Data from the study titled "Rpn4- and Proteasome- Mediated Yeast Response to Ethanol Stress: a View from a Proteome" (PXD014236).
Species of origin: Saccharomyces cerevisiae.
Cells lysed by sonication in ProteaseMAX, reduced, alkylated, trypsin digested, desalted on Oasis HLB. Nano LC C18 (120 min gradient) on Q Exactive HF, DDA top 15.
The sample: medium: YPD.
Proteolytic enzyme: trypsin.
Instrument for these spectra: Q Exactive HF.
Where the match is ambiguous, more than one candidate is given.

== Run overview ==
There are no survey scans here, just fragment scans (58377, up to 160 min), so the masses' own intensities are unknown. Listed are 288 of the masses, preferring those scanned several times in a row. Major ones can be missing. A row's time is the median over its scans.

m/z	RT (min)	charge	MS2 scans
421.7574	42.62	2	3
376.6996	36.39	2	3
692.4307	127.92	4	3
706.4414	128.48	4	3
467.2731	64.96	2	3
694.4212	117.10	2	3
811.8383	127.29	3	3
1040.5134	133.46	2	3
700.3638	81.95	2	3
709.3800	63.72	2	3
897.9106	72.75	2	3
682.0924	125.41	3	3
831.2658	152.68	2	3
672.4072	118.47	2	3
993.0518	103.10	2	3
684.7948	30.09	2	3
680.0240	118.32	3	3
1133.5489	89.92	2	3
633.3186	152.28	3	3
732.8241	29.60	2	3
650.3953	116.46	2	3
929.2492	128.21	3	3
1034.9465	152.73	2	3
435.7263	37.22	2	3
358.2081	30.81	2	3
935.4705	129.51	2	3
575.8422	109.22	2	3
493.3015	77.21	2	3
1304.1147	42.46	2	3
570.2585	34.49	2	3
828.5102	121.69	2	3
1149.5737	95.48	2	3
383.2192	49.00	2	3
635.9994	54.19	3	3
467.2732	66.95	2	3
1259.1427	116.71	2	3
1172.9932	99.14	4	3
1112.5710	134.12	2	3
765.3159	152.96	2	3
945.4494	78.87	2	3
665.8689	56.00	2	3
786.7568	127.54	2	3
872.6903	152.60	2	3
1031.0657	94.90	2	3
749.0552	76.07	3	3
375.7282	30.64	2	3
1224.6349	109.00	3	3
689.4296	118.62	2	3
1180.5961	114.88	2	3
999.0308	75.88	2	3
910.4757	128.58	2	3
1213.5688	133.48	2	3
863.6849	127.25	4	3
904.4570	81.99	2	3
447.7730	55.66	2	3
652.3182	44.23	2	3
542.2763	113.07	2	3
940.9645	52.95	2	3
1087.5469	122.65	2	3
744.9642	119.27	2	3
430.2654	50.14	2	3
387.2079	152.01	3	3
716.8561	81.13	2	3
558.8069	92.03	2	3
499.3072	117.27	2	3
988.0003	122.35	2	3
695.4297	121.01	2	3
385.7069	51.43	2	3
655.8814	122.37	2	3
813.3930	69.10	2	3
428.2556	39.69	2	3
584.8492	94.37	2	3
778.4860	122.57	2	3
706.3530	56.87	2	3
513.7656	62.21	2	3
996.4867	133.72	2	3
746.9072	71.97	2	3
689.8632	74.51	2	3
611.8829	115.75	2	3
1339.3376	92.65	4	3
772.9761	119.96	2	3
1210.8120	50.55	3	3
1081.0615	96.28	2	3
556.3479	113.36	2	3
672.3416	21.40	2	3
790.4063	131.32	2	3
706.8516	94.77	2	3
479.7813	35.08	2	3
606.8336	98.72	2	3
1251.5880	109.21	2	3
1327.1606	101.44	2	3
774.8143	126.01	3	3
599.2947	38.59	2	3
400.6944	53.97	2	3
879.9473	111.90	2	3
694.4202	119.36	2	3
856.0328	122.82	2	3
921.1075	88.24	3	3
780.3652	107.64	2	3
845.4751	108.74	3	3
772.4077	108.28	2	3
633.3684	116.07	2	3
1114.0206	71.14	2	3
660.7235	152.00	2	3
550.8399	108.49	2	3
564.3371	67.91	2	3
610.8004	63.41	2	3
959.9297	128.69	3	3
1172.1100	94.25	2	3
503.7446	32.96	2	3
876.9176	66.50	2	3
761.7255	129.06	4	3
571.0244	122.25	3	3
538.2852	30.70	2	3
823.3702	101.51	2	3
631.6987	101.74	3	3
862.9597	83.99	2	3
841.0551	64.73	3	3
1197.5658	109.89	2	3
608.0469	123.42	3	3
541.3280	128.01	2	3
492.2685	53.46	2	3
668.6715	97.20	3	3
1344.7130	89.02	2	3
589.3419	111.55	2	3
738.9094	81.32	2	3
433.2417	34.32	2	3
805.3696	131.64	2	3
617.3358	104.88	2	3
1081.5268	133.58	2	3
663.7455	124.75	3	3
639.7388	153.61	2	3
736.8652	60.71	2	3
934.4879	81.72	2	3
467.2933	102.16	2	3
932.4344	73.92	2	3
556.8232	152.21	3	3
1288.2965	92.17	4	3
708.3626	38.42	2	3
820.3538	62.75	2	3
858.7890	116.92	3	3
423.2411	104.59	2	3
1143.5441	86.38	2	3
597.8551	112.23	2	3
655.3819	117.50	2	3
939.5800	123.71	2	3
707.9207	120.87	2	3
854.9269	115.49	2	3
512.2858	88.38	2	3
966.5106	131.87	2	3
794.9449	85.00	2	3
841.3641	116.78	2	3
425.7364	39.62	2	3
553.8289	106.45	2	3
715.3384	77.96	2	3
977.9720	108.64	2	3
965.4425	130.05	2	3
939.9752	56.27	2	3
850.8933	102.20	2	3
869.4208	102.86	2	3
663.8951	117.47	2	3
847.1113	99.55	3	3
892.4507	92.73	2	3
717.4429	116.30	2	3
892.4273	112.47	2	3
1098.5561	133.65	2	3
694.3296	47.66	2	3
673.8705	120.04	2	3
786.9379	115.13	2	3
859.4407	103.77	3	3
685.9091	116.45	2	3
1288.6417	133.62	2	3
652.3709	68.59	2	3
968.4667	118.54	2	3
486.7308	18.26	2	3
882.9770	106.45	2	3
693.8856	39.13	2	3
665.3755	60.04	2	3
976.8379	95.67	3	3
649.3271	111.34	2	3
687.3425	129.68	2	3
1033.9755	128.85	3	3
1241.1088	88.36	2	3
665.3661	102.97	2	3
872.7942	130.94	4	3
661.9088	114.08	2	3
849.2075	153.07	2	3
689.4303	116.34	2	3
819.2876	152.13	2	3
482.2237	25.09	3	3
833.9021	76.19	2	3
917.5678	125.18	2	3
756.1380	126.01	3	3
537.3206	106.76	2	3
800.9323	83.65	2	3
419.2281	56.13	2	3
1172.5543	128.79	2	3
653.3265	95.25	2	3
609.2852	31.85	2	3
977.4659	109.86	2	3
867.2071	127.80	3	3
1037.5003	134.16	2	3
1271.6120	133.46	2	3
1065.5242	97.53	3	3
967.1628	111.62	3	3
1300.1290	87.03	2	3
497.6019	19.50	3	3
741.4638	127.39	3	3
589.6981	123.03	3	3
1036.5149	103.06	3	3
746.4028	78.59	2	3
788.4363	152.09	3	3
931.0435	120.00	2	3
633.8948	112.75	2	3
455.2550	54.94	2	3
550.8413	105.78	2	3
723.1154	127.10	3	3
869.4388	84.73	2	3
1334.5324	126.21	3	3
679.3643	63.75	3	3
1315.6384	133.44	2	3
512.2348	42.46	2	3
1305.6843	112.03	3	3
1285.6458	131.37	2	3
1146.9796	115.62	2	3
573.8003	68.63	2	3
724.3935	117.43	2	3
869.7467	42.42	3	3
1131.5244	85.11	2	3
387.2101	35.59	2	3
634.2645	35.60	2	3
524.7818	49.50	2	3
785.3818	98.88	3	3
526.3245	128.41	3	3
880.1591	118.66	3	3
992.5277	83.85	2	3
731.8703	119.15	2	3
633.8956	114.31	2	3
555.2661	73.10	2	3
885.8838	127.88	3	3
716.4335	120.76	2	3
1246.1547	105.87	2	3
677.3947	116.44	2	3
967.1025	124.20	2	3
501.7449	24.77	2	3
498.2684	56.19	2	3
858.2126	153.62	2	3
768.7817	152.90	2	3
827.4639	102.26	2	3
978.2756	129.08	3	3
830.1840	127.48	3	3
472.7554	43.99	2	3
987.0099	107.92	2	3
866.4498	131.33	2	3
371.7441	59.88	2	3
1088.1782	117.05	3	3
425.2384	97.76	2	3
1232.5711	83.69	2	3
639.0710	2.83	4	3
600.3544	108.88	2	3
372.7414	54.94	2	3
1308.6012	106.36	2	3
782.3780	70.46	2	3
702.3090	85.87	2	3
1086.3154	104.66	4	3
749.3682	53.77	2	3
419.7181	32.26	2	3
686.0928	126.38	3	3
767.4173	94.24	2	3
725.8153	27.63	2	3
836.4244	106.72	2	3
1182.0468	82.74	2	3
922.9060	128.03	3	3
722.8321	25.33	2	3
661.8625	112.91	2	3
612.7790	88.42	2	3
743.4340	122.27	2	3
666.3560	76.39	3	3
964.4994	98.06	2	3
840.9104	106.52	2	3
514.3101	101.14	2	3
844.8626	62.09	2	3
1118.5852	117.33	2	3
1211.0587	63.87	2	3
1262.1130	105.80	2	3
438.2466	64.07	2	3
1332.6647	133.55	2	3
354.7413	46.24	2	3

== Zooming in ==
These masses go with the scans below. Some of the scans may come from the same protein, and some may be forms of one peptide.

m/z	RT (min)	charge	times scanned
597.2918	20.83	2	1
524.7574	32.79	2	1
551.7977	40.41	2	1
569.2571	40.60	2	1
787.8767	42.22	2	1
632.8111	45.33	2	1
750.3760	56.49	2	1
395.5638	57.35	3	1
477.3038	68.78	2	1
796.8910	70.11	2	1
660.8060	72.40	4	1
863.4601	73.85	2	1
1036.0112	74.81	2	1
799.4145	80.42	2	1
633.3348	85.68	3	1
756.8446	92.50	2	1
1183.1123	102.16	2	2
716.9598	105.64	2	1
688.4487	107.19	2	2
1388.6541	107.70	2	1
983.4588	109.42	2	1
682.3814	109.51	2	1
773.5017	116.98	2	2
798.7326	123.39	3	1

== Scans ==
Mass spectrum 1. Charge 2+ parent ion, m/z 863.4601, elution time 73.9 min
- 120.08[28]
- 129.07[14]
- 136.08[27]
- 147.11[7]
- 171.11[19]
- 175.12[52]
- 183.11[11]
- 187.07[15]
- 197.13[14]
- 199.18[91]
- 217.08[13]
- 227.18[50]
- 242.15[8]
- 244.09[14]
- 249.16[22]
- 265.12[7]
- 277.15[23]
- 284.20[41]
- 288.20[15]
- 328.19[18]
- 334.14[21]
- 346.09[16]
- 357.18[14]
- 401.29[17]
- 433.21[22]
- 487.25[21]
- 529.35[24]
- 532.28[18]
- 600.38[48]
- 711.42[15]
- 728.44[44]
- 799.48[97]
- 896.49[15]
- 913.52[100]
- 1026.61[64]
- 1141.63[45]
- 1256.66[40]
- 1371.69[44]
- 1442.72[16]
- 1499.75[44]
Candidates: {"LLGADDDLNAQAQIIR": "99%"}
Protein: Elongation factor 1-gamma 1 (CAM1, P29547)
What each peak is: 129.07 = internal-GA; 171.11 = internal-LG; 175.12 = y1; 187.07 = internal-AD; 199.18 = a2; 227.18 = b2; 242.15 = internal-QI; 244.09 = internal-GAD; 284.20 = b3; 288.20 = y2; 346.09 = internal-DDD; 357.18 = internal-LGAD; 401.29 = y3; 529.35 = y4; 600.38 = y5; 711.42 = y6-17; 728.44 = y6; 799.48 = y7; 896.49 = y8-17; 913.52 = y8; 1026.61 = y9; 1141.63 = y10; 1256.66 = y11; 1371.69 = y12; 1442.72 = y13; 1499.75 = y14

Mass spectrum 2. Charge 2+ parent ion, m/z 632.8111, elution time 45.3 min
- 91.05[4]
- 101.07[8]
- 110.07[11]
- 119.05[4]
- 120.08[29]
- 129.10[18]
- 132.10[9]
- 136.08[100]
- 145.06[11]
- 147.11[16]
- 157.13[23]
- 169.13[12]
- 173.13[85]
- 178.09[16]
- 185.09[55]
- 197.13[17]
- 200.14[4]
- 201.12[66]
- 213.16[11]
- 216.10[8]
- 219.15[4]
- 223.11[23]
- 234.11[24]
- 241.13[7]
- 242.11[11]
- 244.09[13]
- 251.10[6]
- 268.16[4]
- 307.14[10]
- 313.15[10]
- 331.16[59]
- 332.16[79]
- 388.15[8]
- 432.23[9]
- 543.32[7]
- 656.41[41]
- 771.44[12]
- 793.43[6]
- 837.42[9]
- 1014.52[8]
Candidates: {"YSNEDTRPVAL": "55%"}
Protein: Elongation factor 1-gamma 1 (CAM1, P29547), if the peptide is right
What each peak is: 132.10 = y1; 136.08 = Y immonium; 223.11 = a2; 251.10 = b2; 268.16 = internal-PVA; 656.41 = y6; 771.44 = y7; 1014.52 = y9

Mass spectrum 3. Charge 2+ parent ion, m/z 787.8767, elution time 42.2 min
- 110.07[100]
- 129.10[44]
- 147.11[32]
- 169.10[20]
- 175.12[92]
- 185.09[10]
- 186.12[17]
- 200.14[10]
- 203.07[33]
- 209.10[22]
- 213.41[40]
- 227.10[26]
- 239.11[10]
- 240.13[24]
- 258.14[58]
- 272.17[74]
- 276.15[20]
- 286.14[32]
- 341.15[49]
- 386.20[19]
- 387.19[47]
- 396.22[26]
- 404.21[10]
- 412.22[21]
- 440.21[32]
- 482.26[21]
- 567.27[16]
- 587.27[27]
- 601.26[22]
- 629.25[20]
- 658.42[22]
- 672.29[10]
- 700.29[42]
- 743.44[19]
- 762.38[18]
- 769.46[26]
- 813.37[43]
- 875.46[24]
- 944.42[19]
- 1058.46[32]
Candidates: {"SDSTTHALMNLQEK": "99%"}
Protein: 6,7-dimethyl-8-ribityllumazine synthase (RIB4, P50861)
What each peak is: 110.07 = H immonium; 129.10 = y1-18; 147.11 = y1; 203.07 = b2; 209.10 = internal-HA; 239.11 = internal-TH; 258.14 = y2-18; 276.15 = y2; 386.20 = y3-18; 387.19 = y3-17; 404.21 = y3; 601.26 = a6; 629.25 = b6; 672.29 = a7; 700.29 = b7; 762.38 = y6; 813.37 = b8; 875.46 = y7; 944.42 = b9; 1058.46 = b10

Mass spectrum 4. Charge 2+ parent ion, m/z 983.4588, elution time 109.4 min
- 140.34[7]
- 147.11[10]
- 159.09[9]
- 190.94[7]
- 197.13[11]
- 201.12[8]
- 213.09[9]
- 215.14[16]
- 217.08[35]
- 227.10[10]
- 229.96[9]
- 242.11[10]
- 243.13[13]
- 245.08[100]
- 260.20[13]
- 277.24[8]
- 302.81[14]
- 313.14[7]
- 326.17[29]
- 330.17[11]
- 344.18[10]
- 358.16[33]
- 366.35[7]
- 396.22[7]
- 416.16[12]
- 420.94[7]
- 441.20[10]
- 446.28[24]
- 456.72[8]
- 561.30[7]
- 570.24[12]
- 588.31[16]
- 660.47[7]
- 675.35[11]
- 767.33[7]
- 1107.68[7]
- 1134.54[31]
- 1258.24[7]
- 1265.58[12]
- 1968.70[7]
Candidates: {"DELETLMGSTDVNDWIK": "99%"}
Protein: tRNA-dihydrouridine(47) synthase [NAD(P)(+)] (DUS3, Q06053)
What each peak is: 147.11 = y1; 159.09 = W immonium; 197.13 = internal-TL-18; 215.14 = internal-TL; 217.08 = a2; 243.13 = internal-EL; 245.08 = b2; 260.20 = y2; 326.17 = internal-LET-18; 330.17 = a3; 344.18 = internal-LET; 358.16 = b3; 416.16 = internal-NDW; 446.28 = y3; 561.30 = y4; 570.24 = b5-18; 675.35 = y5; 1134.54 = y10; 1265.58 = y11

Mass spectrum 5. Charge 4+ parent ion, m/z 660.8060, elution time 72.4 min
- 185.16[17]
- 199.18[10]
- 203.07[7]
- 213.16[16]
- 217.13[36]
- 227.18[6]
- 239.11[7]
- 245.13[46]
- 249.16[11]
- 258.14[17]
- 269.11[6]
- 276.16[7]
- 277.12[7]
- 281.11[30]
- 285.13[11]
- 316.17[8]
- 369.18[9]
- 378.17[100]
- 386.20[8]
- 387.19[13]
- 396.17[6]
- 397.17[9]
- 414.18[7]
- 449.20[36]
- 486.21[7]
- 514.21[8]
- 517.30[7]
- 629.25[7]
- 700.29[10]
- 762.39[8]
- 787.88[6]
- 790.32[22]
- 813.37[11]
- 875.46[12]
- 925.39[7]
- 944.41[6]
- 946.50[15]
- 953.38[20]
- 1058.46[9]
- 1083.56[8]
Candidates: {"GSTMHFEYISDSTTHALMNLQEK": "90%"}
Protein: 6,7-dimethyl-8-ribityllumazine synthase (RIB4, P50861)
What each peak is: 258.14 = y2-18; 276.16 = y2; 316.17 = internal-ALM; 386.20 = y3-18; 387.19 = y3-17; 396.17 = internal-HFE-18; 414.18 = internal-HFE; 486.21 = a5; 514.21 = b5; 517.30 = y4; 787.88 = y14^2; 790.32 = b7; 875.46 = y7; 925.39 = a8; 946.50 = y8; 953.38 = b8; 1083.56 = y9

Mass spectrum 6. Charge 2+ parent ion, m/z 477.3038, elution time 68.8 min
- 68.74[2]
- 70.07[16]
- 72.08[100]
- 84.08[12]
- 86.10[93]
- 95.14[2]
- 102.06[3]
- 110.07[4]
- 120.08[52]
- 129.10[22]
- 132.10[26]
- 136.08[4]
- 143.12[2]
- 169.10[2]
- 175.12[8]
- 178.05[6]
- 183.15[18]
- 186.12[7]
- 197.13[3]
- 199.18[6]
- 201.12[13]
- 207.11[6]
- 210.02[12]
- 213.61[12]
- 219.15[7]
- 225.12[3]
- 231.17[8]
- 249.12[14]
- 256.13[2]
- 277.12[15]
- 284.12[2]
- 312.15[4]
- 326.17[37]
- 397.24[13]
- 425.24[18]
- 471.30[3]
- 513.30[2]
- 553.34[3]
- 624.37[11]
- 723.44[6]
Candidates: {"LGKPLDVVI": "25%"}
Protein: 6,7-dimethyl-8-ribityllumazine synthase (RIB4, P50861), if the peptide is right
What each peak is: 70.07 = P immonium; 72.08 = V immonium; 84.08 = K-17 immonium; 86.10 = L/I immonium; 132.10 = y1; 143.12 = a2; 186.12 = internal-GK; 231.17 = y2; 326.17 = internal-PLD; 425.24 = internal-PLDV; 624.37 = b6; 723.44 = b7

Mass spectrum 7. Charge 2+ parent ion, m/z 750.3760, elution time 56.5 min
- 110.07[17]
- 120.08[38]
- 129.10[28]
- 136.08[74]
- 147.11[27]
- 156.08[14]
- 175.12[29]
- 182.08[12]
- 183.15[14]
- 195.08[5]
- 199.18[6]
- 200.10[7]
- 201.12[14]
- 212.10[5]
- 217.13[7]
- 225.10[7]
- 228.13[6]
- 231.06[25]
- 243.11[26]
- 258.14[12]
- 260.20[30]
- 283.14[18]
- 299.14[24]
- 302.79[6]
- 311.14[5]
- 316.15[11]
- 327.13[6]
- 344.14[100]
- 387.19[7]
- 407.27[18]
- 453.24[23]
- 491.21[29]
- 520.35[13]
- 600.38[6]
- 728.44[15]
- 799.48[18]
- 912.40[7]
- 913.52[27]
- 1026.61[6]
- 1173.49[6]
Relative to scan 1, the neutral mass is about 226.17 Da lighter. Recurring here: scan 1's y1, y5, y6, y7, y8 and y9.
Candidates: {"GADDDLNAQAQIIR": "90%"}
Protein: Elongation factor 1-gamma 1 (CAM1, P29547)
What each peak is: 175.12 = y1; 600.38 = y5; 728.44 = y6; 799.48 = y7; 913.52 = y8; 1026.61 = y9

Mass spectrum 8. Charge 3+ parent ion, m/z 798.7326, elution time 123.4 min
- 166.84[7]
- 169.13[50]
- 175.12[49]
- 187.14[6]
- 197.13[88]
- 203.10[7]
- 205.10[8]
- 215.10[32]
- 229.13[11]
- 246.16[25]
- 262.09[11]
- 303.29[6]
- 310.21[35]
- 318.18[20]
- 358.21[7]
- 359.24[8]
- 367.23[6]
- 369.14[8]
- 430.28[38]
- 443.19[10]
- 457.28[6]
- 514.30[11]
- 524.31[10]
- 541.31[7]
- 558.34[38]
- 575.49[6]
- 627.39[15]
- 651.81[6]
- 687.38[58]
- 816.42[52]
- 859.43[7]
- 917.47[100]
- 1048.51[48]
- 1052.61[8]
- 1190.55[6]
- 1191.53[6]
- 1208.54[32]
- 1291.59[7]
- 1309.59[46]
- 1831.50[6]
Candidates: {"VDMPVIFGLLTC[Carbamidomethyl]MTEEQALAR": "99%"}
Protein: 6,7-dimethyl-8-ribityllumazine synthase (RIB4, P50861)
What each peak is: 169.13 = internal-PV-28; 175.12 = y1; 197.13 = internal-PV; 205.10 = internal-FG; 215.10 = b2; 229.13 = y2-17; 246.16 = y2; 262.09 = internal-TC[Carbamidomethyl]; 310.21 = internal-PVI; 318.18 = internal-IFG; 359.24 = y3; 430.28 = y4; 443.19 = b4; 457.28 = internal-PVIF; 514.30 = internal-PVIFG; 541.31 = y5-17; 558.34 = y5; 627.39 = internal-PVIFGL; 687.38 = y6; 816.42 = y7; 859.43 = b8; 917.47 = y8; 1048.51 = y9; 1208.54 = y10; 1291.59 = y11-18; 1309.59 = y11

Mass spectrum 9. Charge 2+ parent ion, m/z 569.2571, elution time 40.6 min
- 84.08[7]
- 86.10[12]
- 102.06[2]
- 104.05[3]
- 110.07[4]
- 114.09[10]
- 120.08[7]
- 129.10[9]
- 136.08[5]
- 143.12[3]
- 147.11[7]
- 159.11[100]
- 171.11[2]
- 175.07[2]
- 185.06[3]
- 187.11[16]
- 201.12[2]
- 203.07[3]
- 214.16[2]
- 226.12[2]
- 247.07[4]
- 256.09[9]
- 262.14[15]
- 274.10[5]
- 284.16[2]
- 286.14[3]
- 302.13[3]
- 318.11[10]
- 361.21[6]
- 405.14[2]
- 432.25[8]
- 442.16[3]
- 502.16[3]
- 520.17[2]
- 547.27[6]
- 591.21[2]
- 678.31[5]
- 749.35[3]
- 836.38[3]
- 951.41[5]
Candidates: {"SVDSAMDAVDK": "99%"}
Protein: Elongation factor 1-gamma 1 (CAM1, P29547)
What each peak is: 84.08 = K-17 immonium; 104.05 = M immonium; 129.10 = y1-18; 143.12 = internal-AV-28; 147.11 = y1; 159.11 = a2; 171.11 = internal-AV; 175.07 = internal-DS-28; 185.06 = internal-DS-18; 187.11 = b2; 203.07 = internal-DS; 247.07 = internal-MD; 256.09 = internal-DSA-18; 262.14 = y2; 274.10 = internal-DSA; 286.14 = internal-DAV; 302.13 = b3; 318.11 = internal-AMD; 361.21 = y3; 405.14 = internal-DSAM; 432.25 = y4; 547.27 = y5; 678.31 = y6; 749.35 = y7; 836.38 = y8; 951.41 = y9

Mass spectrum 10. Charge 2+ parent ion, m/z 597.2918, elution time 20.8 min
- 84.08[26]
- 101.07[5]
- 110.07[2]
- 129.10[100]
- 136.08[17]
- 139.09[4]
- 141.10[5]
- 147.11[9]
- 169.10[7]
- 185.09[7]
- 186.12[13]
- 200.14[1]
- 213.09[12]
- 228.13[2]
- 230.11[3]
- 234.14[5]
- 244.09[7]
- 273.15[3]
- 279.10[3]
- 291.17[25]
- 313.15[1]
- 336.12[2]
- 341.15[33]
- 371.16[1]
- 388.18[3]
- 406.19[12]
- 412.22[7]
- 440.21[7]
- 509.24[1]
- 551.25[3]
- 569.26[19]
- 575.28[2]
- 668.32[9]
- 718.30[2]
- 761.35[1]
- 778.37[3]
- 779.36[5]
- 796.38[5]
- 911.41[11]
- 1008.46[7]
Candidates: {"GKPDQVYDGSK": "99%"}
Protein: 6,7-dimethyl-8-ribityllumazine synthase (RIB4, P50861)
What each peak is: 84.08 = K-17 immonium; 101.07 = Q immonium; 129.10 = y1-18; 136.08 = Y immonium; 147.11 = y1; 169.10 = b2-17; 185.09 = internal-PD-28; 186.12 = b2; 200.14 = internal-QV-28; 213.09 = internal-PD; 228.13 = internal-QV; 234.14 = y2; 244.09 = internal-DQ; 273.15 = y3-18; 279.10 = internal-YD; 291.17 = y3; 336.12 = internal-YDG; 341.15 = internal-PDQ; 388.18 = y4-18; 406.19 = y4; 440.21 = internal-PDQV; 509.24 = b5-17; 551.25 = y5-18; 569.26 = y5; 668.32 = y6; 718.30 = internal-PDQVYD; 778.37 = y7-18; 779.36 = y7-17; 796.38 = y7; 911.41 = y8; 1008.46 = y9

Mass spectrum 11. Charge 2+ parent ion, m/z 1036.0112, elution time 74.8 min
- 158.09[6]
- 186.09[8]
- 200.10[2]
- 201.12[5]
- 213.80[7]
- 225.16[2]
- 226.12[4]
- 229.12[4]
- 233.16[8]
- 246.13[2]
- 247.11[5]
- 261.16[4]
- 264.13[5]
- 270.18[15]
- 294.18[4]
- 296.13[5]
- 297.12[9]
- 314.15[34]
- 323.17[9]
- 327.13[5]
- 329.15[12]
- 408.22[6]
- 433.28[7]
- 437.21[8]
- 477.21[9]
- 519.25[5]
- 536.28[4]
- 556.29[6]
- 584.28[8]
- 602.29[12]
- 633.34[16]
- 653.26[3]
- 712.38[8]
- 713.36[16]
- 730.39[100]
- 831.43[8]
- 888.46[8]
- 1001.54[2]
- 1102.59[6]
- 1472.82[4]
Candidates: {"NAQYYTDITLGTPPQNFK": "99%"}
Protein: Saccharopepsin (PEP4, P07267)
What each peak is: 158.09 = a2; 186.09 = b2; 200.10 = internal-AQ; 201.12 = internal-DI-28; 226.12 = internal-PQ; 229.12 = internal-DI; 294.18 = y2; 296.13 = b3-18; 297.12 = b3-17; 314.15 = b3; 323.17 = internal-PPQ; 327.13 = internal-YY; 408.22 = y3; 437.21 = internal-PPQN; 477.21 = b4; 519.25 = y4-17; 536.28 = y4; 584.28 = internal-PPQNF; 633.34 = y5; 713.36 = y6-17; 730.39 = y6; 831.43 = y7; 888.46 = y8; 1001.54 = y9; 1102.59 = y10

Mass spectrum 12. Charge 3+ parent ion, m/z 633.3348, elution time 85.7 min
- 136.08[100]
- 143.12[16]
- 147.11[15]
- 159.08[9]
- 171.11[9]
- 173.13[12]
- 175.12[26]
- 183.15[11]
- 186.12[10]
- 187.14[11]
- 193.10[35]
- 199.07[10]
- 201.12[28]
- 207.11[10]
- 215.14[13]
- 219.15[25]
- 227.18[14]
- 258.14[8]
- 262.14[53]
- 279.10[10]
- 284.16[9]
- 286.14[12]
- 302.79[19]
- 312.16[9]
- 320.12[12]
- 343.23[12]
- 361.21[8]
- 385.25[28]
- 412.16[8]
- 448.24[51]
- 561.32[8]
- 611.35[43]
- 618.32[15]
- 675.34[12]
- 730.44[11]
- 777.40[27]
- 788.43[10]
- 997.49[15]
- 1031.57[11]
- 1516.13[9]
Candidates: {"GKFDGILGLGYDTISVDK": "98%"}
Protein: Saccharopepsin (PEP4, P07267)
What each peak is: 136.08 = Y immonium; 143.12 = internal-GI-28; 147.11 = y1; 171.11 = internal-GI; 173.13 = internal-IS-28; 186.12 = b2; 187.14 = internal-TI-28; 201.12 = internal-IS; 215.14 = internal-TI; 227.18 = internal-IL; 262.14 = y2; 279.10 = internal-YD; 286.14 = internal-DGI; 320.12 = internal-FDG; 361.21 = y3; 448.24 = y4; 561.32 = y5; 618.32 = b6; 777.40 = y7; 788.43 = b8; 997.49 = y9

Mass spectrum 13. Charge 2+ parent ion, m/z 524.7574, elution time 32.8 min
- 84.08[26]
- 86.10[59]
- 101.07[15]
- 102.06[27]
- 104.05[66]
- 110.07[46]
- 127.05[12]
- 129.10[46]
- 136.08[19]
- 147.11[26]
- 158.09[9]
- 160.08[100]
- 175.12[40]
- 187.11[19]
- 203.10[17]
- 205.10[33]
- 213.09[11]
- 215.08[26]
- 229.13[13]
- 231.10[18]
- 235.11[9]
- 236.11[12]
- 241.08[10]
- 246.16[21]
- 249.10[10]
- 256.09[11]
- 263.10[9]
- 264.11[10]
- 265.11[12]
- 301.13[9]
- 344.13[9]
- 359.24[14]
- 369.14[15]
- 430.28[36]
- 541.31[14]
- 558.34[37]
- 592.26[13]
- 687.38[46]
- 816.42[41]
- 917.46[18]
Relative to scan 8, this peptide measures about 1345.68 Da lighter. Shared peaks include scan 8's y1, y2, y3, y4, y5, y6, y7 and y8.
Candidates: {"MTEEQALAR": "99%"}
Protein: 6,7-dimethyl-8-ribityllumazine synthase (RIB4, P50861)
What each peak is: 86.10 = L/I immonium; 101.07 = Q immonium; 102.06 = E immonium; 104.05 = M immonium; 158.09 = y1-17; 175.12 = y1; 203.10 = internal-TE-28; 205.10 = a2; 213.09 = internal-TE-18; 215.08 = b2-18; 229.13 = y2-17; 231.10 = internal-TE; 246.16 = y2; 344.13 = b3-18; 359.24 = y3; 430.28 = y4; 541.31 = y5-17; 558.34 = y5; 687.38 = y6; 816.42 = y7; 917.46 = y8

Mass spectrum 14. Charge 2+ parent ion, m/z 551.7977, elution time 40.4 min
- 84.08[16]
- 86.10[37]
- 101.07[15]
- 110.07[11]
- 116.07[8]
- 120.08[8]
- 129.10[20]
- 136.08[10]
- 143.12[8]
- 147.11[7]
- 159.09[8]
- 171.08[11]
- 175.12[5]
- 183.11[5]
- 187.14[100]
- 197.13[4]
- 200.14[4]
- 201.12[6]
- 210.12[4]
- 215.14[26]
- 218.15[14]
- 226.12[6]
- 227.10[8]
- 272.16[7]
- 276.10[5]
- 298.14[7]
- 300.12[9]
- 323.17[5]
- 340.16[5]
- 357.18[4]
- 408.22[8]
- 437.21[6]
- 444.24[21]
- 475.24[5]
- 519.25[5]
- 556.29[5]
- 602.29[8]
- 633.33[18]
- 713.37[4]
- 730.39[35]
Compared with scan 11, this peptide measures about 968.43 Da lighter. The peaks in common include scan 11's y3, y5 and y6.
Candidates: {"TLGTPPQNFK": "99%"}
Protein: Saccharopepsin (PEP4, P07267)
What each peak is: 84.08 = K-17 immonium; 86.10 = L/I immonium; 101.07 = Q immonium; 120.08 = F immonium; 129.10 = y1-18; 147.11 = y1; 187.14 = a2; 197.13 = b2-18; 215.14 = b2; 226.12 = internal-PQ; 272.16 = b3; 323.17 = internal-PPQ; 340.16 = internal-PQN; 408.22 = y3; 437.21 = internal-PPQN; 519.25 = y4-17; 633.33 = y5; 713.37 = y6-17; 730.39 = y6

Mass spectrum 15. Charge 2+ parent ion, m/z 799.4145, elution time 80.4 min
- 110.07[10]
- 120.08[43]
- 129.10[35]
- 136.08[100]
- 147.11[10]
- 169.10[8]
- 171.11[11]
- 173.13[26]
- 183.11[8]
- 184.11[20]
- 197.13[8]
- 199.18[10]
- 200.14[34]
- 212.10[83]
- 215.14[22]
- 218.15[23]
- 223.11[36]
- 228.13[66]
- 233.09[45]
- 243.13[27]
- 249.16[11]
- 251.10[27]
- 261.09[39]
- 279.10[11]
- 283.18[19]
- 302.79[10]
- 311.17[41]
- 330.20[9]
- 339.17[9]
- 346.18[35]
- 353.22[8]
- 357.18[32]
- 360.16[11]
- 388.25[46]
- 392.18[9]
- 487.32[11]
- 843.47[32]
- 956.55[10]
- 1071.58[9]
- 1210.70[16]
Candidates: {"YSIYDLGNNAVGLAK": "99%"}
Protein: Saccharopepsin (PEP4, P07267)
What each peak is: 129.10 = y1-18; 136.08 = Y immonium; 147.11 = y1; 200.14 = y2-18; 218.15 = y2; 223.11 = a2; 228.13 = internal-AVG; 233.09 = b2-18; 251.10 = b2; 346.18 = b3-18; 388.25 = y4; 392.18 = internal-IYD; 487.32 = y5; 843.47 = y9; 956.55 = y10; 1071.58 = y11

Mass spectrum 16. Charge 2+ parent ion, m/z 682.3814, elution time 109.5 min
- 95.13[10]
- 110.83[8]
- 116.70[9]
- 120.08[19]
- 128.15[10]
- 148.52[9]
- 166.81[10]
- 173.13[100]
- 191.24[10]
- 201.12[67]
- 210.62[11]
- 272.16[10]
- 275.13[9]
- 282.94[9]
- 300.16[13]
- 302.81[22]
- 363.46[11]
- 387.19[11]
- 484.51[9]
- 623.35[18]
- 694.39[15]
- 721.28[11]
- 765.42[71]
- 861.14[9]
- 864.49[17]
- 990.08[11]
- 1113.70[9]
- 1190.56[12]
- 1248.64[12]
Candidates: {"SLADLVAASIFTR": "99%"}
Protein: Elongation factor 1-gamma 1 (CAM1, P29547)
What each peak is: 120.08 = F immonium; 173.13 = a2; 201.12 = b2; 272.16 = b3; 300.16 = internal-LAD; 387.19 = b4; 623.35 = y5; 694.39 = y6; 765.42 = y7; 864.49 = y8

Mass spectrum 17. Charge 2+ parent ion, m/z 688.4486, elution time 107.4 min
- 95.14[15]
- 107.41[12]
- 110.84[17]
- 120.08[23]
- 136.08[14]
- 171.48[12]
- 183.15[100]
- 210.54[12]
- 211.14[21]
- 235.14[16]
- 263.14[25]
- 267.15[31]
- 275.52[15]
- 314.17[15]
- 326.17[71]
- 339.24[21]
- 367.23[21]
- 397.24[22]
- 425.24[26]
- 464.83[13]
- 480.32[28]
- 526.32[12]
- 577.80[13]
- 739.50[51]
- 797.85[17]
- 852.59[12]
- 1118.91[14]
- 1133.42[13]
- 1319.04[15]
Candidates: {"PLDVVIPIGVLIK": "90%"}
Protein: 6,7-dimethyl-8-ribityllumazine synthase (RIB4, P50861)
What each peak is: 183.15 = a2; 211.14 = b2; 314.17 = internal-DVV; 326.17 = b3; 367.23 = internal-PIGV; 397.24 = a4; 425.24 = b4; 480.32 = internal-PIGVL; 739.50 = y7; 852.59 = y8

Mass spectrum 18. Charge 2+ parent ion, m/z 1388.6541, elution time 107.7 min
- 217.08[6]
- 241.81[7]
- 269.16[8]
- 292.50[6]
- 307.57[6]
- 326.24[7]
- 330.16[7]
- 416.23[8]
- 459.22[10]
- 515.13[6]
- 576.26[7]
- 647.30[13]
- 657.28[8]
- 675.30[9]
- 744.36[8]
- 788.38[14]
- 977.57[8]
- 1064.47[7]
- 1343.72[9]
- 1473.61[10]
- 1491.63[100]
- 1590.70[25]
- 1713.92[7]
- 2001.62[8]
Candidates: {"VILDTGSSNLWVPSNEC[Carbamidomethyl]GSLAC[Carbamidomethyl]FLH": "90%"}
Protein: Saccharopepsin (PEP4, P07267)
What each peak is: 217.08 = internal-DT; 269.16 = y2; 326.24 = b3; 330.16 = internal-LDT; 416.23 = y3; 576.26 = y4; 647.30 = y5; 1064.47 = y9; 1473.61 = y13-18; 1491.63 = y13; 1590.70 = y14

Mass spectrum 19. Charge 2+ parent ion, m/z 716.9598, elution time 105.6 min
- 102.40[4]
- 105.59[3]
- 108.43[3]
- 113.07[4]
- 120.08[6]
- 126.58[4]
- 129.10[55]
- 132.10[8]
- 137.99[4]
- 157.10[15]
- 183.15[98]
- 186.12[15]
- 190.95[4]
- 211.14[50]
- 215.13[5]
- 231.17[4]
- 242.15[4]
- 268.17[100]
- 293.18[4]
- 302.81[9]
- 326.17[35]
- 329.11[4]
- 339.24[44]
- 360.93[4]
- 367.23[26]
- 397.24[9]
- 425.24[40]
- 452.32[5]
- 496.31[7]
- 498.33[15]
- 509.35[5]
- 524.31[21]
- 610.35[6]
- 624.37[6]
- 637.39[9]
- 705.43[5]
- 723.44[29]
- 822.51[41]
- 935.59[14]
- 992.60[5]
Candidates: {"LGKPLDVVIPIGVL": "99%"}
Protein: 6,7-dimethyl-8-ribityllumazine synthase (RIB4, P50861)
What each peak is: 132.10 = y1; 231.17 = y2; 498.33 = y5; 509.35 = b5; 624.37 = b6; 705.43 = b7-18; 723.44 = b7; 822.51 = b8; 935.59 = b9

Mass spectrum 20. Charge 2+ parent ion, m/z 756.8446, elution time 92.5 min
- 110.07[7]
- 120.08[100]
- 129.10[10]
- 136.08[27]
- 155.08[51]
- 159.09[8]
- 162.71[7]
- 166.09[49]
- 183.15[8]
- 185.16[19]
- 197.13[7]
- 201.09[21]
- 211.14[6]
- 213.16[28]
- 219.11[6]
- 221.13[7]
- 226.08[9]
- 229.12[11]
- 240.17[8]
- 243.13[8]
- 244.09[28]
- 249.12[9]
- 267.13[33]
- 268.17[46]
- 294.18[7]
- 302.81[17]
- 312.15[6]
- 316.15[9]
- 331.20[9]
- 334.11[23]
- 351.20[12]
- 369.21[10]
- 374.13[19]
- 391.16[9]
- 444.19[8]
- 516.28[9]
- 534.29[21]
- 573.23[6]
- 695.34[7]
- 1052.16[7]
Candidates: {"QDFAEATSEPGLTF": "90%"}
Protein: Saccharopepsin (PEP4, P07267)
What each peak is: 120.08 = F immonium; 155.08 = internal-PG; 166.09 = y1; 201.09 = internal-AE; 219.11 = internal-FA; 226.08 = b2-18; 244.09 = b2; 249.12 = y2-18; 267.13 = y2; 268.17 = internal-PGL; 369.21 = internal-PGLT; 374.13 = b3-17; 391.16 = b3; 444.19 = b4-18; 516.28 = y5-18; 534.29 = y5; 573.23 = b5-18

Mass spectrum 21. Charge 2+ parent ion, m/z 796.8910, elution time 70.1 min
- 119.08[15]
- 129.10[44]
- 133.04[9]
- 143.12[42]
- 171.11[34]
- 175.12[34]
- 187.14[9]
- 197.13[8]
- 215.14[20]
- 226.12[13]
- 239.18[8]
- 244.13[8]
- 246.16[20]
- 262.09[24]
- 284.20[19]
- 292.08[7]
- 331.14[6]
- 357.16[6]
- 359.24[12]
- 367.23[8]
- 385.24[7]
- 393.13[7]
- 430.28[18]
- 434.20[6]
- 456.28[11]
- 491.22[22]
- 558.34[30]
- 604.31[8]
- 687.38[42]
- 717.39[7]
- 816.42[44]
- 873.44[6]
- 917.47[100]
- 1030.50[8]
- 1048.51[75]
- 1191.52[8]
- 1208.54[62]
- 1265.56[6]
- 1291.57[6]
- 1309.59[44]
Relative to scan 13, this peptide measures about 544.27 Da heavier. Recurring here: that scan's y1, y2, y3, y4, y5, y6, y7 and y8.
Candidates: {"GLLTC[Carbamidomethyl]MTEEQALAR": "99%"}
Protein: 6,7-dimethyl-8-ribityllumazine synthase (RIB4, P50861)
What each peak is: 133.04 = C(cam) immonium; 143.12 = a2; 171.11 = b2; 175.12 = y1; 187.14 = internal-LT-28; 197.13 = internal-LT-18; 215.14 = internal-LT; 246.16 = y2; 262.09 = internal-TC[Carbamidomethyl]; 284.20 = b3; 292.08 = internal-C[Carbamidomethyl]M; 359.24 = y3; 367.23 = b4-18; 385.24 = b4; 393.13 = internal-TC[Carbamidomethyl]M; 430.28 = y4; 558.34 = y5; 687.38 = y6; 816.42 = y7; 917.47 = y8; 1030.50 = y9-18; 1048.51 = y9; 1191.52 = y10-17; 1208.54 = y10; 1291.57 = y11-18; 1309.59 = y11

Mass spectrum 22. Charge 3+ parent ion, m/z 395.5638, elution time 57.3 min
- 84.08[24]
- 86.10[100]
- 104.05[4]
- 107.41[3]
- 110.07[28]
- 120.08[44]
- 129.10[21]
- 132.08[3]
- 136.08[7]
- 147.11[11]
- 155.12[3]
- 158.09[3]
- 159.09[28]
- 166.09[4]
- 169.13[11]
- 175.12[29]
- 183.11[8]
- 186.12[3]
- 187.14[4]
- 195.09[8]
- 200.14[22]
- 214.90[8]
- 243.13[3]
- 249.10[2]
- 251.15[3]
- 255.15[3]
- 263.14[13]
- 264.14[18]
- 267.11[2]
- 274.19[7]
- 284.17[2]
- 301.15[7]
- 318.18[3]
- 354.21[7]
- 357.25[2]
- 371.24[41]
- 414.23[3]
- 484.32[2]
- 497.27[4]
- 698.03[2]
Candidates: {"KGDITWLPVR": "99%"}
Protein: Saccharopepsin (PEP4, P07267)
What each peak is: 84.08 = K-17 immonium; 86.10 = L/I immonium; 158.09 = y1-17; 159.09 = W immonium; 175.12 = y1; 186.12 = b2; 274.19 = y2; 301.15 = b3; 354.21 = y3-17; 371.24 = y3; 414.23 = b4; 484.32 = y4; 497.27 = b5-18

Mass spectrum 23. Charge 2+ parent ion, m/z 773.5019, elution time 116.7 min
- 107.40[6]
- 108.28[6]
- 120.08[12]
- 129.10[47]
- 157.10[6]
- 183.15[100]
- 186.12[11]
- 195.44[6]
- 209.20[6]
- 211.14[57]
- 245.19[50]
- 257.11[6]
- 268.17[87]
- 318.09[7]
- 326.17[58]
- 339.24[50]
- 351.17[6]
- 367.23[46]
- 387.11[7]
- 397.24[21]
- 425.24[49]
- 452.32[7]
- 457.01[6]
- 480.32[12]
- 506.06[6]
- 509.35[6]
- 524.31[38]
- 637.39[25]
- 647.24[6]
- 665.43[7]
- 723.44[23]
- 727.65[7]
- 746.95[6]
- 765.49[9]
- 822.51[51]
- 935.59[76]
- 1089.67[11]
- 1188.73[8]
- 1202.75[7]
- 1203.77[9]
Relative to scan 19, this peptide measures about 113.08 Da heavier. Shared peaks include scan 19's b5, b7, b8 and b9. Moved by the same mass: scan 19's y1 to 245.19 (y2 here).
Candidates: {"LGKPLDVVIPIGVLI": "90%"}
Protein: 6,7-dimethyl-8-ribityllumazine synthase (RIB4, P50861)
What each peak is: 245.19 = y2; 268.17 = internal-PIG; 326.17 = internal-PLD; 339.24 = internal-KPL; 367.23 = internal-PIGV; 425.24 = internal-PLDV; 480.32 = internal-PIGVL; 509.35 = b5; 524.31 = internal-PLDVV; 637.39 = internal-PLDVVI; 723.44 = b7; 822.51 = b8; 935.59 = b9; 1202.75 = b12

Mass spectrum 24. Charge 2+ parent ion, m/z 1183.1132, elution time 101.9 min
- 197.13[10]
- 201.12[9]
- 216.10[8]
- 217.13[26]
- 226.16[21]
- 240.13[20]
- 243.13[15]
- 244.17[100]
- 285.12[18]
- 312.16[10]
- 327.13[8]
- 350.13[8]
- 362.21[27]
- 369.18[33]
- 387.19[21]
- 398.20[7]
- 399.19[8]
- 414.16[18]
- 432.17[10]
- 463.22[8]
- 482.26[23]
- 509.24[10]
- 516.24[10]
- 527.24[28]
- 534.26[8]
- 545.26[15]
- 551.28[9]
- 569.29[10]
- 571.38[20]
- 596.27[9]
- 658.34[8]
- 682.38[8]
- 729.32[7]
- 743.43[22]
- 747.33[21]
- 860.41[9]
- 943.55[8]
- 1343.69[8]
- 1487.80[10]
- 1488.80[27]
Candidates: {"GTGSLEGYISQDTLSIGDLTIPK": "90%"}
Protein: Saccharopepsin (PEP4, P07267)
What each peak is: 201.12 = internal-SL; 216.10 = b3; 226.16 = y2-18; 243.13 = internal-LE; 244.17 = y2; 285.12 = b4-18; 350.13 = internal-EGY; 387.19 = internal-GSLE; 398.20 = b5-18; 432.17 = internal-SQDT; 463.22 = internal-LEGY; 527.24 = b6-18; 545.26 = b6; 571.38 = y5; 743.43 = y7; 747.33 = b8-18; 860.41 = b9-18; 943.55 = y9; 1487.80 = y14

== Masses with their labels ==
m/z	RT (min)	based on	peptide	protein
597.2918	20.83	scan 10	GKPDQVYDGSK	RIB4
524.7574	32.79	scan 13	MTEEQALAR	RIB4
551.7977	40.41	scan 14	TLGTPPQNFK	PEP4
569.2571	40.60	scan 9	SVDSAMDAVDK	CAM1
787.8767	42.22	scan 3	SDSTTHALMNLQEK	RIB4
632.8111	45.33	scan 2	YSNEDTRPVAL (uncertain)	CAM1, if the peptide is right
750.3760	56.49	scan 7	GADDDLNAQAQIIR	CAM1
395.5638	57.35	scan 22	KGDITWLPVR	PEP4
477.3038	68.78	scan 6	LGKPLDVVI (only a guess)	RIB4, if the peptide is right
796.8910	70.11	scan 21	GLLTC[Carbamidomethyl]MTEEQALAR	RIB4
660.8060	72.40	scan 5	GSTMHFEYISDSTTHALMNLQEK	RIB4
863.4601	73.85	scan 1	LLGADDDLNAQAQIIR	CAM1
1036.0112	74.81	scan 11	NAQYYTDITLGTPPQNFK	PEP4
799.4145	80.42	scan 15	YSIYDLGNNAVGLAK	PEP4
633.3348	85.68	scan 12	GKFDGILGLGYDTISVDK	PEP4
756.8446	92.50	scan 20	QDFAEATSEPGLTF	PEP4
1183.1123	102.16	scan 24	GTGSLEGYISQDTLSIGDLTIPK	PEP4
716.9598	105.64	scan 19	LGKPLDVVIPIGVL	RIB4
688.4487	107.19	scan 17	PLDVVIPIGVLIK	RIB4
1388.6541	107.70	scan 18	VILDTGSSNLWVPSNEC[Carbamidomethyl]GSLAC[Carbamidomethyl]FLH	PEP4
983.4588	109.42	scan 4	DELETLMGSTDVNDWIK	DUS3
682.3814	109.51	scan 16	SLADLVAASIFTR	CAM1
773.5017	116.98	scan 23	LGKPLDVVIPIGVLI	RIB4
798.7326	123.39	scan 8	VDMPVIFGLLTC[Carbamidomethyl]MTEEQALAR	RIB4

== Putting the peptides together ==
- Scans 1, 7, 9 and 16: 4 peptides of Elongation factor 1-gamma 1 (CAM1, P29547). These scans cover residues 83-98, 128-138 and 159-171 of its 415 residues. Scan 2 may belong here too.
- Scans 3, 5, 8, 10, 13, 17, 19, 21 and 23: 9 peptides of 6,7-dimethyl-8-ribityllumazine synthase (RIB4, P50861). These scans cover residues 7-17 and 78-137 of its 169 residues. Scan 6 may belong here too.
- Scans 11, 12, 14, 15, 18, 20, 22 and 24: 8 peptides of Saccharopepsin (PEP4, P07267). These scans cover residues 88-130, 153-189, 192-209, 256-265 and 389-403 of its 405 residues.